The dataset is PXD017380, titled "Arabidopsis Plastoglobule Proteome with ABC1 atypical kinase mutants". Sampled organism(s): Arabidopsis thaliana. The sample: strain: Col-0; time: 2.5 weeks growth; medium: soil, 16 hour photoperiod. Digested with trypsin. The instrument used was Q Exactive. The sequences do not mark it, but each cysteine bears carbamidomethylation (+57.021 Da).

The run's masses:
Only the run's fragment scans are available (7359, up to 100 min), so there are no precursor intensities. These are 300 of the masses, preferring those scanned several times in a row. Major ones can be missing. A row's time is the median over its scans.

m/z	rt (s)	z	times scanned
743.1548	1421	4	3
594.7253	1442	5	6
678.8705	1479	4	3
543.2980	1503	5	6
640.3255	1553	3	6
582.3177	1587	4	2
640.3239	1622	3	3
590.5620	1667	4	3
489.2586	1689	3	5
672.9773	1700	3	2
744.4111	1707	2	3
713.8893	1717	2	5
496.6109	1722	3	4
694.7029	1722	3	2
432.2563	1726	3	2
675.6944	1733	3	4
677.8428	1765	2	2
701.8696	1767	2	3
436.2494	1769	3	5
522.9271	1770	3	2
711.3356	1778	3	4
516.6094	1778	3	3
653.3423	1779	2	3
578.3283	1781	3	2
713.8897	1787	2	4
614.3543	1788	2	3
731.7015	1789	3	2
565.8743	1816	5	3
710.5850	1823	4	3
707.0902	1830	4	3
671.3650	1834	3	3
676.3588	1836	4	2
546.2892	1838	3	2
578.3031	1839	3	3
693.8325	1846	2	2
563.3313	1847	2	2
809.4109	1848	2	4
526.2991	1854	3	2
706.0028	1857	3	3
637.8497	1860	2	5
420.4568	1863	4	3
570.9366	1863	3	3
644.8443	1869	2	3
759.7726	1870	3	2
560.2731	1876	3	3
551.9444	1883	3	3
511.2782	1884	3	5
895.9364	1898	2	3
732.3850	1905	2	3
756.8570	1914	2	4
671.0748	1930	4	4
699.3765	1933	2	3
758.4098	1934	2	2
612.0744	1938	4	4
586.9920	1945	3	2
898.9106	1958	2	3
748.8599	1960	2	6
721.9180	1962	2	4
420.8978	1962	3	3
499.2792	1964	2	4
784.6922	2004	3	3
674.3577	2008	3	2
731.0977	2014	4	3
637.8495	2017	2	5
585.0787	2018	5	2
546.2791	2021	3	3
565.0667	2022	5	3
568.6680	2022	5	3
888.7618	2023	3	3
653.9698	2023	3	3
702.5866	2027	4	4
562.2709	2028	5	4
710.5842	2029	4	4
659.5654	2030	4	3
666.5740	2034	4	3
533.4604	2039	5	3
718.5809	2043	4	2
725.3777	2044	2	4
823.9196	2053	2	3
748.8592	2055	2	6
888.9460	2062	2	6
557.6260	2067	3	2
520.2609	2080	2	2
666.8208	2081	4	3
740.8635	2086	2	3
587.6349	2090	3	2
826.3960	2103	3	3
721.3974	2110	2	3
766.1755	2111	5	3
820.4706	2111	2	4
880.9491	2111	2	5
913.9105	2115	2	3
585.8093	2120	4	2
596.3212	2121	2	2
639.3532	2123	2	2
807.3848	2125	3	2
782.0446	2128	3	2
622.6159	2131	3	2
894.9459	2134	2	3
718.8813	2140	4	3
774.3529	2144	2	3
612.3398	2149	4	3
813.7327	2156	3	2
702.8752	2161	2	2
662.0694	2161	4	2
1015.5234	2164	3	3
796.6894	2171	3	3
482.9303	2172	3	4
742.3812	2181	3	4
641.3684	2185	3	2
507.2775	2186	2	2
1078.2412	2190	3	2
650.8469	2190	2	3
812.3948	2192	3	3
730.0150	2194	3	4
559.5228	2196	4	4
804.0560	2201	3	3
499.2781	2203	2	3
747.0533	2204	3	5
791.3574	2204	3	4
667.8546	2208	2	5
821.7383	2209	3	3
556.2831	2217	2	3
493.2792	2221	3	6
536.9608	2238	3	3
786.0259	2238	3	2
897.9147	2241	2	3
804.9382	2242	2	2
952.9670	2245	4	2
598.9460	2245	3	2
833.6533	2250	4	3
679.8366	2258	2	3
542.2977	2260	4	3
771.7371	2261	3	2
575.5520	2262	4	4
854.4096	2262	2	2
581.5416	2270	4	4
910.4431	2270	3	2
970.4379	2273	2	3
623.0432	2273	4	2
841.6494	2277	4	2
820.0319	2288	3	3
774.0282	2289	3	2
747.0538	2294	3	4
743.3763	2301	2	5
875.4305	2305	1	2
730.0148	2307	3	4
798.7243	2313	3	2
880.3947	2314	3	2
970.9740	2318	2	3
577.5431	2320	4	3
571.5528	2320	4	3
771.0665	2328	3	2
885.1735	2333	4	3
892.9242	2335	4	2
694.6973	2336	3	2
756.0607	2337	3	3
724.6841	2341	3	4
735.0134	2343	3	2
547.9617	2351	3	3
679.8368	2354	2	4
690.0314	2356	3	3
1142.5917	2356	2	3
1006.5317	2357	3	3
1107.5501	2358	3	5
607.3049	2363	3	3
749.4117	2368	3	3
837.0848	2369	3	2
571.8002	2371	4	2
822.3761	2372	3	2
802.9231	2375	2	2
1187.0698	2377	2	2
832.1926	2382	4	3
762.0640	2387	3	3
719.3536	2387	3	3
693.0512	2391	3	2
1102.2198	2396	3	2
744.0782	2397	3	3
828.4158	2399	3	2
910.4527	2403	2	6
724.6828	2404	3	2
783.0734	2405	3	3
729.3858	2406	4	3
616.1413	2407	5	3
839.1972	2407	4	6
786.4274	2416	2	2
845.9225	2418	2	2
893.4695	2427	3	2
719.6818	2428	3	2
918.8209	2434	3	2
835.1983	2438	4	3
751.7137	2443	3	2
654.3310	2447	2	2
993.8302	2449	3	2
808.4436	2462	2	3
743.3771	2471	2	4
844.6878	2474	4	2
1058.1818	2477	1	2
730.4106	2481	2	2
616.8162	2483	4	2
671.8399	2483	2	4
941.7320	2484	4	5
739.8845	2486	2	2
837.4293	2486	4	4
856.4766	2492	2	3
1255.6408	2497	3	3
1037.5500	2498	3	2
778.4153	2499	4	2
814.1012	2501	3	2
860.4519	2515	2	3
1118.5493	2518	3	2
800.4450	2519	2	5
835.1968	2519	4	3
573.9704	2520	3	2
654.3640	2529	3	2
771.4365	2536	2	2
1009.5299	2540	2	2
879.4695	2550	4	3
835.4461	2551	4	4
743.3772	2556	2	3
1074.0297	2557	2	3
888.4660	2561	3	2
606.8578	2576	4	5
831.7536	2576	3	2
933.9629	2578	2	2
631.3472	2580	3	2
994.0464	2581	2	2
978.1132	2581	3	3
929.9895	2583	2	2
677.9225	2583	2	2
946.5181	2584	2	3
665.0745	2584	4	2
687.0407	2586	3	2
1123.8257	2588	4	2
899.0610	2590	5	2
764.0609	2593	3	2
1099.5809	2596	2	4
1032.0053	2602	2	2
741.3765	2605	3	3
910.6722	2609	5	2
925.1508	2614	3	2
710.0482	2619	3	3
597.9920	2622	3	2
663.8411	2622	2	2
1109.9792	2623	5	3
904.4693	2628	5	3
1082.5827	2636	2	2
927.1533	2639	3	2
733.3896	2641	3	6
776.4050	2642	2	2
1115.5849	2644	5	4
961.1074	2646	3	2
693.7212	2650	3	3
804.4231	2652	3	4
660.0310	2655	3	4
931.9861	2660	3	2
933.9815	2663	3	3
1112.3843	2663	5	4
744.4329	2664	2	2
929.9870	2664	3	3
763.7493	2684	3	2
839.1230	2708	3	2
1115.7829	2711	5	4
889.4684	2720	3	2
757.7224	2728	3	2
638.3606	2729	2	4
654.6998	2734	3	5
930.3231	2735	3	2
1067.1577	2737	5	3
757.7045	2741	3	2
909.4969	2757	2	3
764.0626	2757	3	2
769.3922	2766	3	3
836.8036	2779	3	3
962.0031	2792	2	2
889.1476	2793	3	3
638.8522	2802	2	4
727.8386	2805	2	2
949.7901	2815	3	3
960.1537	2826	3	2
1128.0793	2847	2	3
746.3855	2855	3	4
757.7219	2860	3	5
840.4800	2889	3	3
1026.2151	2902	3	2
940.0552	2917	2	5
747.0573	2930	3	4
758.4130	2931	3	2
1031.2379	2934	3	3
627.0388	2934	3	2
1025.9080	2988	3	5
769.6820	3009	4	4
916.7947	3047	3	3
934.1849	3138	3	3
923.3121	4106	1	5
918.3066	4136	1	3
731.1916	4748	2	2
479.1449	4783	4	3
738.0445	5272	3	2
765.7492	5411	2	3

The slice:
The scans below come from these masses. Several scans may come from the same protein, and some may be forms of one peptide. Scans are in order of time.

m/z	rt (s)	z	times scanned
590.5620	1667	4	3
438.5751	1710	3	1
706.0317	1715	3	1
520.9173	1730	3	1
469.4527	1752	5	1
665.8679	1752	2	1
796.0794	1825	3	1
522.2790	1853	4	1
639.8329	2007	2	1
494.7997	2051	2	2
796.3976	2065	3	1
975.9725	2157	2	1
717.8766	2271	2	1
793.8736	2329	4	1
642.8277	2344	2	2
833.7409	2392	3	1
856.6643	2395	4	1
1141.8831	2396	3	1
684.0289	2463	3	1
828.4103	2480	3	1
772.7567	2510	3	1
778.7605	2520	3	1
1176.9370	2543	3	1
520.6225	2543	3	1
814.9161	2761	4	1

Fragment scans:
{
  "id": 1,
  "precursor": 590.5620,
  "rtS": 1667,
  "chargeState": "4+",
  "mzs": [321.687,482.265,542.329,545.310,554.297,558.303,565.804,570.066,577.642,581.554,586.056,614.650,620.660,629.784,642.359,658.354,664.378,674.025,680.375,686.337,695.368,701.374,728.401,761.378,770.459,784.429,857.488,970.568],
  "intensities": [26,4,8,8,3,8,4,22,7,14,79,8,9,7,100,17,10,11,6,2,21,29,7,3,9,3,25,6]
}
Candidate peptides:
1. EKEIEM[+15.9949]QKEDLLSKPEQIR - very strong, 99%
From: Polyprotein of EF-Ts, chloroplastic (PETs, Q9SZD6)
Assigned peaks: 545.310: y4, 642.359: y5 +P, 321.687: y5^2+, 770.459: y6 +K, 857.488: y7 +S, 970.568: y8 +L, 542.329: y9^2+ +L, 728.401: y12^2+ +KED, 577.642: y14^3+ +M[+15.9949]Q, 620.660: y15^3+ +E, 658.354: y16^3+ +I, 701.374: y17^3+ +E, 558.303: y18^4+ +K, 482.265: b4-18, 629.784: b10-18^2+, 686.337: b11-18^2+, 586.056: parent-18^4+

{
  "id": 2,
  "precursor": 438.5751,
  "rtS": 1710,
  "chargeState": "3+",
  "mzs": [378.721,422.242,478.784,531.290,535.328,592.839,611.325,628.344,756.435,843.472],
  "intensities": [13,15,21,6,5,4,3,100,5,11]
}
Candidate peptides:
1. EDLLSKPENIR - very strong, 99%
From: Polyprotein of EF-Ts, chloroplastic (PETs, Q9SZD6)
Assigned peaks: 531.290: y4, 628.344: y5 +P, 756.435: y6 +K, 378.721: y6^2+, 843.472: y7 +S, 422.242: y7^2+, 478.784: y8^2+ +L, 535.328: y9^2+ +L, 592.839: y10^2+ +D, 611.325: y5-17

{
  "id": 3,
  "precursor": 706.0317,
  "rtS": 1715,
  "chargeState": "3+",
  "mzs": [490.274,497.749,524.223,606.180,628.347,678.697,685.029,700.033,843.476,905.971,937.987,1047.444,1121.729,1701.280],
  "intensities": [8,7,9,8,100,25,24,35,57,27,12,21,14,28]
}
Candidate peptides:
1. EIEM[+15.9949]QREDLLSKPENIR - weak, 60%
2. something else - weak, 40%
From: Polyprotein of EF-Ts, chloroplastic (PETs, Q9SZD6), if the peptide is right
Assigned peaks: 628.347: y5, 843.476: y7 +SK, 1047.444: b8, 524.223: b8^2+, 700.033: parent-18^3+

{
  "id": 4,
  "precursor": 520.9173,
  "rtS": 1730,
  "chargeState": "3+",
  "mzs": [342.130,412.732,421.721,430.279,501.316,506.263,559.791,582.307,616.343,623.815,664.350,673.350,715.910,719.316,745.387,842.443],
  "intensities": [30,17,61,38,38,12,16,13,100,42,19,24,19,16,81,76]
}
Candidate peptides:
1. VM[+15.9949]ANADTPEDAIAAR - strong, 90%
From: Pyruvate, phosphate dikinase 1, chloroplastic (PPDK, O23404)
Assigned peaks: 430.279: y4, 501.316: y5 +A, 616.343: y6 +D, 745.387: y7 +E, 842.443: y8 +P, 421.721: y8^2+, 719.316: b7, 342.130: internal-PED

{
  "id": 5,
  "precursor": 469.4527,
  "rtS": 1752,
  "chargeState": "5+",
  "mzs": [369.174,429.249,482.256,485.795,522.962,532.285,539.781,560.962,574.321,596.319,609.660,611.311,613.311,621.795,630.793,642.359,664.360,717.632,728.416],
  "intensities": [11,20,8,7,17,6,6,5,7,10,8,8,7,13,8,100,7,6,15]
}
Candidate peptides:
1. EKEIEMQKEDLLSKPEQIR - strong, 90%
From: Polyprotein of EF-Ts, chloroplastic (PETs, Q9SZD6)
Assigned peaks: 642.359: y5, 429.249: y7^2+ +SK, 485.795: y8^2+ +L, 664.360: y11^2+ +EDL, 728.416: y12^2+ +K, 630.793: b10^2+, 369.174: b3-18, 482.256: b4-18, 611.311: b5-18, 621.795: b10-18^2+

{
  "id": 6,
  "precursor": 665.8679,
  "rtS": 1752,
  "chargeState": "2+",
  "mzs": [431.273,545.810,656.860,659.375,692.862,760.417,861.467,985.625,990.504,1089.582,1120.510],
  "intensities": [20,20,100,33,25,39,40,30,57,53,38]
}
Candidate peptides:
1. QLVETTVEVANK - strong, 90%
From: hypothetical protein (AN1_LOCUS26742, A0A654GF01)
Assigned peaks: 659.375: y6, 760.417: y7 +T, 861.467: y8 +T, 990.504: y9 +E, 1089.582: y10 +V, 656.860: parent-18^2+

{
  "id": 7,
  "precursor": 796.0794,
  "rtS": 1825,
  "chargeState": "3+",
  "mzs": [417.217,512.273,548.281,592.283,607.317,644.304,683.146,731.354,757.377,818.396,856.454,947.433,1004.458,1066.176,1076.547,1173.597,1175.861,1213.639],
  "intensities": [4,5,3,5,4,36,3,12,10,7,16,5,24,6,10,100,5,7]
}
Candidate peptides:
1. KLQQTPTPM[+15.9949]ATPGYVIPEENR - strong, 90%
From: hypothetical protein (AN1_LOCUS26742, A0A654GF01)
Assigned peaks: 644.304: y5, 757.377: y6 +I, 856.454: y7 +V, 1076.547: y9 +GY, 1173.597: y10 +P, 1213.639: b11, 607.317: b11^2+, 512.273: b9-18^2+, 548.281: b10-17^2+, 417.217: internal-PGYV

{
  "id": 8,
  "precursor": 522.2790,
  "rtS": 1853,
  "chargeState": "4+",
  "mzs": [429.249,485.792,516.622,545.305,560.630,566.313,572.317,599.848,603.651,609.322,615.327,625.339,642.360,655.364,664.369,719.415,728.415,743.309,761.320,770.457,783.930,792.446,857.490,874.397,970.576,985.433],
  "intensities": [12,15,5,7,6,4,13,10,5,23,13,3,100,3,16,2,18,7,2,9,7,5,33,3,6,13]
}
Relative to scan 5, this peptide measures about 257.14 Da lighter. Recurring here: scan 5's y5, y7^2+, y8^2+, y11^2+ and y12^2+.
Candidate peptides:
1. EIEMQKEDLLSKPEQIR - very strong, 99%
From: Polyprotein of EF-Ts, chloroplastic (PETs, Q9SZD6)
Assigned peaks: 545.305: y4, 642.360: y5 +P, 770.457: y6 +K, 857.490: y7 +S, 429.249: y7^2+, 970.576: y8 +L, 485.792: y8^2+, 599.848: y10^2+ +DL, 664.369: y11^2+ +E, 728.415: y12^2+ +K, 792.446: y13^2+ +Q, 572.317: y14^3+ +M, 615.327: y15^3+ +E, 625.339: y5-17, 655.364: y11-18^2+, 719.415: y12-18^2+, 783.930: y13-17^2+, 985.433: b8-18

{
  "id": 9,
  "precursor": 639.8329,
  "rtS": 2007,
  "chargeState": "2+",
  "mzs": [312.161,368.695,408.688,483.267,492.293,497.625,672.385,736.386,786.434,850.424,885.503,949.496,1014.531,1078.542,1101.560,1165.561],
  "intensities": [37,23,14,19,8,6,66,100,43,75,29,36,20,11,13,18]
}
Candidate peptides:
1. LSEVNPM[+15.9949]LGFR - very strong, 99%
From: Pyruvate, phosphate dikinase 1, chloroplastic (PPDK, O23404)
Assigned peaks: 492.293: y4, 736.386: y6 +PM[+15.9949], 368.695: y6^2+, 850.424: y7 +N, 949.496: y8 +V, 1078.542: y9 +E, 1165.561: y10 +S, 672.385: y6-64, 312.161: b3-18

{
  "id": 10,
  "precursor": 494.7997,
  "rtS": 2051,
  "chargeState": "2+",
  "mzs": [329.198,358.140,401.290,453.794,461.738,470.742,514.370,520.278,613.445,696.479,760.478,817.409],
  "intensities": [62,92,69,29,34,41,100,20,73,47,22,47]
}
Candidate peptides:
1. EVM[+15.9949]VILIR - very strong, 99%
From: hypothetical protein (AN1_LOCUS26742, A0A654GF01)
Assigned peaks: 401.290: y3 +LIR, 514.370: y4 +I, 613.445: y5 +V, 760.478: y6 +M[+15.9949], 696.479: y6-64, 358.140: b3-18

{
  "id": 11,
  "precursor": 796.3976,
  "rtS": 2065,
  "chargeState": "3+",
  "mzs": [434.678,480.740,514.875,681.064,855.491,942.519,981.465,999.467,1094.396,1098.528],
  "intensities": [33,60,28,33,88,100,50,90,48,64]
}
Candidate peptides:
1. M[+15.9949]LHNGTESLVM[+15.9949]EASPQELALGK - weak, 60%
2. something else - weak, 40%
From: UDP-N-acetylmuramoyl-L-alanyl-D-glutamate--2,6-diaminopimelate ligase MurE homolog, chloroplastic (MURE, F4I3P9), if the peptide is right
Assigned peaks: 855.491: y8, 942.519: y9 +S, 999.467: b9, 1098.528: b10 +V, 434.678: b8-18^2+, 981.465: b9-18

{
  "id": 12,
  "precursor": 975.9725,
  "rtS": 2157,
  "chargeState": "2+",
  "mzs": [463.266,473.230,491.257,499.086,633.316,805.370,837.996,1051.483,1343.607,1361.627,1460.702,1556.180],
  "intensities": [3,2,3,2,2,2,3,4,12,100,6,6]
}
Candidate peptides:
1. ETLFVPDVSSAGDEATNAK - weak, 60%
2. something else - weak, 40%
From: CRS1 / YhbY (CRM) domain-containing protein (EMB1865, Q9LS51), if the peptide is right
Assigned peaks: 633.316: y6, 805.370: y8 +GD, 1361.627: y14, 1460.702: y15 +V, 491.257: b4, 1343.607: y14-18, 473.230: b4-18

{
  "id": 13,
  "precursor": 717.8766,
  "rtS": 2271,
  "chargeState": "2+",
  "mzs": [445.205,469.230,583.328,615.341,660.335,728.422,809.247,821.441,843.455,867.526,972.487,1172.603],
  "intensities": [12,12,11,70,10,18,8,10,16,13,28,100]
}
Candidate peptides:
1. YVSIEDIPEEIK - strong, 90%
From: Polyprotein of EF-Ts, chloroplastic (PETs, Q9SZD6)
Assigned peaks: 615.341: y5, 728.422: y6 +I, 843.455: y7 +D, 972.487: y8 +E, 1172.603: y10 +SI, 469.230: internal-IPEE

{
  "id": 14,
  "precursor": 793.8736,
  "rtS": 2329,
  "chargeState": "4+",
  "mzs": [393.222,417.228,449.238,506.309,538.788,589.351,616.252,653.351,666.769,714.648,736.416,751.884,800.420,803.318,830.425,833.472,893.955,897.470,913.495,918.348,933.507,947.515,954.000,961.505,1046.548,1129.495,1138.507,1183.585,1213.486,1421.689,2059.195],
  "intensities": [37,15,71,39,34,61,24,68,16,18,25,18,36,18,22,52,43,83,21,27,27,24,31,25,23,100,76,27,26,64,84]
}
Candidate peptides:
1. EEDDGKFDETTTQGVVHTATNPFM[+15.9949]LAFR - strong, 90%
From: Polyprotein of EF-Ts, chloroplastic (PETs, Q9SZD6)
Assigned peaks: 393.222: y3 +AFR, 506.309: y4 +L, 653.351: y5 +M[+15.9949], 800.420: y6 +F, 897.470: y7 +P, 449.238: y7^2+, 1183.585: y10 +ATN, 1421.689: y12 +HT, 1138.507: b21^2+, 589.351: y5-64, 736.416: y6-64, 833.472: y7-64, 947.515: y8-64, 751.884: y13-18^2+, 830.425: y15-17^2+, 893.955: y16-18^2+, 803.318: b7-18, 918.348: b8-18, 1129.495: b21-18^2+

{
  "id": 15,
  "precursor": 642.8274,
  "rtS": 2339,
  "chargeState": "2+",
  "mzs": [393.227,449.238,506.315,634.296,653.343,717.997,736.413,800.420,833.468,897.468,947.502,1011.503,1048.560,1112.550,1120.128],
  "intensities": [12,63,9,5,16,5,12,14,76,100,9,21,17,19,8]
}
Against scan 14, this peptide measures about 1887.83 Da lighter. The peaks in common include that scan's y3, y4, y5, y6, y7 and y7^2+.
Candidate peptides:
1. TATNPFM[+15.9949]LAFR - very strong, 99%
From: Polyprotein of EF-Ts, chloroplastic (PETs, Q9SZD6)
Assigned peaks: 393.227: y3 +AFR, 506.315: y4 +L, 653.343: y5 +M[+15.9949], 800.420: y6 +F, 897.468: y7 +P, 449.238: y7^2+, 1011.503: y8 +N, 1112.550: y9 +T, 736.413: y6-64, 833.468: y7-64, 1048.560: y9-64

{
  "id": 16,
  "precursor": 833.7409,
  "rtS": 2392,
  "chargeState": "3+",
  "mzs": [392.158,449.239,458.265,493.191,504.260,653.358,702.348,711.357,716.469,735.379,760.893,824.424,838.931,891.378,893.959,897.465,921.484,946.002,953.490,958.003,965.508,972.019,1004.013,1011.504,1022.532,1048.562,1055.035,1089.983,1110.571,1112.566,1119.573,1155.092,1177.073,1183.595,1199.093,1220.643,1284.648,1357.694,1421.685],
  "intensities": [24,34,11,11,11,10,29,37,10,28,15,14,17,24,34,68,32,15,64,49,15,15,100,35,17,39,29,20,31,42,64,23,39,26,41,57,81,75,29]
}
Relative to scan 14, the neutral mass is about 673.26 Da lighter. Shared peaks include that scan's y7, y7^2+, y10 and y12.
Candidate peptides:
1. FDETTTQGVVHTATNPFM[+15.9949]LAFR - strong, 90%
From: Polyprotein of EF-Ts, chloroplastic (PETs, Q9SZD6)
Assigned peaks: 897.465: y7, 449.239: y7^2+, 1011.504: y8 +N, 1112.566: y9 +T, 1183.595: y10 +A, 1284.648: y11 +T, 1421.685: y12 +H, 711.357: y12^2+, 760.893: y13^2+ +V, 838.931: y15^2+ +GV, 953.490: y17^2+ +TQ, 1004.013: y18^2+ +T, 493.191: b4, 1048.562: y9-64, 1220.643: y11-64, 702.348: y12-18^2+, 893.959: y16-18^2+, 921.484: y17-64^2+, 972.019: y18-64^2+

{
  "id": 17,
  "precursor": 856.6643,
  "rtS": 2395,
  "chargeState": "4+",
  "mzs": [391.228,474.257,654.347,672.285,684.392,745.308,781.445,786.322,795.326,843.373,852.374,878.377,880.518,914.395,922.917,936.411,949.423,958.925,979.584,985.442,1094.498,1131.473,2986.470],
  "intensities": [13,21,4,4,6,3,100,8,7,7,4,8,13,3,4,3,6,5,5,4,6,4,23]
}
Candidate peptides:
1. AEDDSPEKEEQTETLAAAAEAEEVVPPIPETK - weak, 60%
2. something else - weak, 40%
From: Polyprotein of EF-Ts, chloroplastic (PETs, Q9SZD6), if the peptide is right
Assigned peaks: 474.257: y4, 684.392: y6 +PI, 781.445: y7 +P, 391.228: y7^2+, 880.518: y8 +V, 979.584: y9 +V, 795.326: b14^2+, 922.917: b17^2+ +LAA, 786.322: b14-18^2+, 878.377: b16-18^2+, 914.395: b17-17^2+, 949.423: b18-18^2+, 985.442: b19-17^2+

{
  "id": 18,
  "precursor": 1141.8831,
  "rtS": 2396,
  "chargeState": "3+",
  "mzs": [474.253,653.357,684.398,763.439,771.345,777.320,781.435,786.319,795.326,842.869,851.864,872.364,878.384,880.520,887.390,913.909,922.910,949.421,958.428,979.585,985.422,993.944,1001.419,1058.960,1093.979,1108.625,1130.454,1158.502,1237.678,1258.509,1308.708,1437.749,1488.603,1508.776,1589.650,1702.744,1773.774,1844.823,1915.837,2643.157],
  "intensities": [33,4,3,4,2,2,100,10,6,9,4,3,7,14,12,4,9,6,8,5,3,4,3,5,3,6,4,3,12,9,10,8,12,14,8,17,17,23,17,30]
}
Candidate peptides:
1. AEDDSPEKEEQTETLAAAAEAEEVVPPIPETK - very strong, 99%
From: Polyprotein of EF-Ts, chloroplastic (PETs, Q9SZD6)
Assigned peaks: 474.253: y4, 684.398: y6 +PI, 781.435: y7 +P, 880.520: y8 +V, 979.585: y9 +V, 1108.625: y10 +E, 1237.678: y11 +E, 1308.708: y12 +A, 1437.749: y13 +E, 1508.776: y14 +A, 872.364: b8, 1001.419: b9 +E, 1130.454: b10 +E, 1258.509: b11 +Q, 1488.603: b13 +TE, 1589.650: b14 +T, 795.326: b14^2+, 1702.744: b15 +L, 851.864: b15^2+, 1773.774: b16 +A, 887.390: b16^2+, 1844.823: b17 +A, 922.910: b17^2+, 1915.837: b18 +A, 958.428: b18^2+, 993.944: b19^2+ +A, 1093.979: b21^2+ +EA, 1158.502: b22^2+ +E, 2643.157: b25 +EVV, 763.439: y7-18, 786.319: b14-18^2+, 842.869: b15-18^2+, 878.384: b16-18^2+, 913.909: b17-18^2+, 949.421: b18-18^2+, 985.422: b19-17^2+

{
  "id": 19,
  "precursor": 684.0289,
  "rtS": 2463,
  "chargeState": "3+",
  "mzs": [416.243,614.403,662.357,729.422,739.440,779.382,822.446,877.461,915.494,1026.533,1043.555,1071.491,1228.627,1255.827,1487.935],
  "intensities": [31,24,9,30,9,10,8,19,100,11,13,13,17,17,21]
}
Candidate peptides:
1. LYGEFLVNAQGEDVVAGIR - strong, 90%
From: Pyruvate, phosphate dikinase 1, chloroplastic (PPDK, O23404)
Assigned peaks: 614.403: y6, 729.422: y7 +D, 915.494: y9 +GE, 1043.555: y10 +Q, 1228.627: y12 +NA, 822.446: b7, 1026.533: y10-17

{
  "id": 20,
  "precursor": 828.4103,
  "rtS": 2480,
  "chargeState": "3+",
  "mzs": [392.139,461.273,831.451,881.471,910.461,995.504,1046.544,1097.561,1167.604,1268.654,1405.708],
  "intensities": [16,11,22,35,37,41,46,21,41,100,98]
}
Against scan 16, this peptide measures about 15.99 Da lighter. Moved by the same mass: that scan's y7 to 881.471, y8 to 995.504, y10 to 1167.604, y11 to 1268.654, y12 to 1405.708.
Candidate peptides:
1. FDETTTQGVVHTATNPFMLAFR - strong, 90%
From: Polyprotein of EF-Ts, chloroplastic (PETs, Q9SZD6)
Assigned peaks: 881.471: y7, 995.504: y8 +N, 1167.604: y10 +AT, 1268.654: y11 +T, 1405.708: y12 +H, 1046.544: y19^2+, 392.139: b3 +FDE

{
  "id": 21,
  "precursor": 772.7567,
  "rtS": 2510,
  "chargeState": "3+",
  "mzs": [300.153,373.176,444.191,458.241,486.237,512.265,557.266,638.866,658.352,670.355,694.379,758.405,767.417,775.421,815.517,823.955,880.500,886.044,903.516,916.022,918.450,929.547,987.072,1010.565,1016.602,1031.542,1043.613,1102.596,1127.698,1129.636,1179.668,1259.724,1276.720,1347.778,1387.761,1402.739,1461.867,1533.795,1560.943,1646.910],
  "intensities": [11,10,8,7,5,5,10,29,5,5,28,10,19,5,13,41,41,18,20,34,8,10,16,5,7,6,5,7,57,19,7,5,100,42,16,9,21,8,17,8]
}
Candidate peptides:
1. LGEWALLEQPYIKDDSVLVK - very strong, 99%
From: Polyprotein of EF-Ts, chloroplastic (PETs, Q9SZD6)
Assigned peaks: 775.421: y7, 903.516: y8 +K, 1016.602: y9 +I, 1179.668: y10 +Y, 1276.720: y11 +P, 638.866: y11^2+, 767.417: y13^2+ +EQ, 1646.910: y14 +L, 823.955: y14^2+, 880.500: y15^2+ +L, 916.022: y16^2+ +A, 300.153: b3 +LGE, 486.237: b4 +W, 557.266: b5 +A, 670.355: b6 +L, 758.405: y7-17, 1387.761: y12-17, 694.379: y12-17^2+, 458.241: a4, 444.191: internal-GEWA

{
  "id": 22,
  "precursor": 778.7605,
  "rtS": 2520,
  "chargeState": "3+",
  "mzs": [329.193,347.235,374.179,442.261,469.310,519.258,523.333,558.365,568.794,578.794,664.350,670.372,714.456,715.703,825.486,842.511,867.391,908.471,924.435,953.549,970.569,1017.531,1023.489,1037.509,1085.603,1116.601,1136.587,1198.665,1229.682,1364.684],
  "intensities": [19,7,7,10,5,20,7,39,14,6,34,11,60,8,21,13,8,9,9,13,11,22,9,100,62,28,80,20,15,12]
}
Candidate peptides:
1. GILQHDPFEVLDQQGVGQLIK - strong, 90%
From: Pyruvate, phosphate dikinase 1, chloroplastic (PPDK, O23404)
Assigned peaks: 558.365: y5, 714.456: y7 +GV, 842.511: y8 +Q, 970.569: y9 +Q, 1085.603: y10 +D, 1198.665: y11 +L, 664.350: b6, 908.471: b8 +PF, 1037.509: b9 +E, 519.258: b9^2+, 1136.587: b10 +V, 568.794: b10^2+, 1364.684: b12 +LD, 825.486: y8-17, 953.549: y9-17, 1017.531: y18-17^2+

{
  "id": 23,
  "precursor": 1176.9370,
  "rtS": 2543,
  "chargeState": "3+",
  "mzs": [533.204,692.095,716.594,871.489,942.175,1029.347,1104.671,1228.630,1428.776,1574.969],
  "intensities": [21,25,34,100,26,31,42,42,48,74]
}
Candidate peptides:
1. ELVDDLAM[+15.9949]QAVANPQVQYVSIEDIPEEIKQK - weak, 60%
2. something else - weak, 40%
From: Polyprotein of EF-Ts, chloroplastic (PETs, Q9SZD6), if the peptide is right
Assigned peaks: 871.489: y7, 1228.630: y10 +EDI, 1428.776: y12 +SI

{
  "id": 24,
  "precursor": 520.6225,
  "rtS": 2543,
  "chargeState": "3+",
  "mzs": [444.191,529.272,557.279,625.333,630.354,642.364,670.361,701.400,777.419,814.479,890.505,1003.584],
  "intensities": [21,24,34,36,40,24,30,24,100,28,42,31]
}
Relative to scan 21, this peptide measures about 756.40 Da lighter. Recurring here: scan 21's b5 and b6. Shifted by that mass: that scan's y14 to 890.505 (y7 here).
Candidate peptides:
1. LGEWALLEQPYIK - strong, 90%
From: Polyprotein of EF-Ts, chloroplastic (PETs, Q9SZD6)
Assigned peaks: 777.419: y6, 890.505: y7 +L, 1003.584: y8 +L, 557.279: b5, 670.361: b6 +L, 642.364: a6, 444.191: internal-GEWA

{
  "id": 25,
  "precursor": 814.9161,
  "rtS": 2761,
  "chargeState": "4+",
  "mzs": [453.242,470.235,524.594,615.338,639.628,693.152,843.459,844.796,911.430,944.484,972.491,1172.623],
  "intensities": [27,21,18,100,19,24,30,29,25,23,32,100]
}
Relative to scan 13, this peptide measures about 1821.90 Da heavier. Recurring here: scan 13's y5, y7, y8 and y10.
Candidate peptides:
1. ELVDDLAMQAVANPQVQYVSIEDIPEEIK - weak, 60%
2. something else - weak, 40%
From: Polyprotein of EF-Ts, chloroplastic (PETs, Q9SZD6), if the peptide is right
Assigned peaks: 615.338: y5, 843.459: y7 +DI, 972.491: y8 +E, 1172.623: y10 +SI

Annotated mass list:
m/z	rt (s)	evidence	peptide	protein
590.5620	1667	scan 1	EKEIEM[+15.9949]QKEDLLSKPEQIR	PETs
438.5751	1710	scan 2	EDLLSKPENIR	PETs
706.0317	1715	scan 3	EIEM[+15.9949]QREDLLSKPENIR (uncertain)	PETs, if the peptide is right
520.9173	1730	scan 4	VM[+15.9949]ANADTPEDAIAAR	PPDK
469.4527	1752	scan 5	EKEIEMQKEDLLSKPEQIR	PETs
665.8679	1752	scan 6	QLVETTVEVANK	hypothetical protein (A0A654GF01)
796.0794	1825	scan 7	KLQQTPTPM[+15.9949]ATPGYVIPEENR	hypothetical protein (A0A654GF01)
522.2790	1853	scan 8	EIEMQKEDLLSKPEQIR	PETs
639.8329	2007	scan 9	LSEVNPM[+15.9949]LGFR	PPDK
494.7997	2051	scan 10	EVM[+15.9949]VILIR	hypothetical protein (A0A654GF01)
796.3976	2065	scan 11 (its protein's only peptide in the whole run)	M[+15.9949]LHNGTESLVM[+15.9949]EASPQELALGK (uncertain)	MURE, if the peptide is right (rests on one peptide)
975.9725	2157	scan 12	ETLFVPDVSSAGDEATNAK (uncertain)	CRS1 / YhbY (CRM) domain-containing protein (Q9LS51), if the peptide is right
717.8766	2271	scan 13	YVSIEDIPEEIK	PETs
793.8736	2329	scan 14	EEDDGKFDETTTQGVVHTATNPFM[+15.9949]LAFR	PETs
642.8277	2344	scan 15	TATNPFM[+15.9949]LAFR	PETs
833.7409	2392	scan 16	FDETTTQGVVHTATNPFM[+15.9949]LAFR	PETs
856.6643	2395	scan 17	AEDDSPEKEEQTETLAAAAEAEEVVPPIPETK (uncertain)	PETs, if the peptide is right
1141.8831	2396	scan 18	AEDDSPEKEEQTETLAAAAEAEEVVPPIPETK	PETs
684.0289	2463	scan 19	LYGEFLVNAQGEDVVAGIR	PPDK
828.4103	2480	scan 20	FDETTTQGVVHTATNPFMLAFR	PETs
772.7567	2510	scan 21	LGEWALLEQPYIKDDSVLVK	PETs
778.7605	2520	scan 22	GILQHDPFEVLDQQGVGQLIK	PPDK
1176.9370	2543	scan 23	ELVDDLAM[+15.9949]QAVANPQVQYVSIEDIPEEIKQK (uncertain)	PETs, if the peptide is right
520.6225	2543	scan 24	LGEWALLEQPYIK	PETs
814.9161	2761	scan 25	ELVDDLAMQAVANPQVQYVSIEDIPEEIK (uncertain)	PETs, if the peptide is right

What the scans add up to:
- Scans 1, 2, 5, 8, 13, 14, 15, 16, 18, 20, 21 and 24: 10 peptides of Polyprotein of EF-Ts, chloroplastic (PETs, Q9SZD6). These scans cover residues 319-346, 417-448, 638-656, 862-873, 884-894 and 906-925 of its 953 residues. Scans 3, 17, 23 and 25 may belong here too.
- Scans 4, 9, 19 and 22: 4 peptides of Pyruvate, phosphate dikinase 1, chloroplastic (PPDK, O23404). These scans cover residues 358-376, 626-640, 747-757 and 884-904 of its 963 residues.
- Scans 6, 7 and 10: 3 peptides of hypothetical protein (AN1_LOCUS26742, A0A654GF01). These scans cover residues 395-415, 733-740 and 797-808 of its 1270 residues.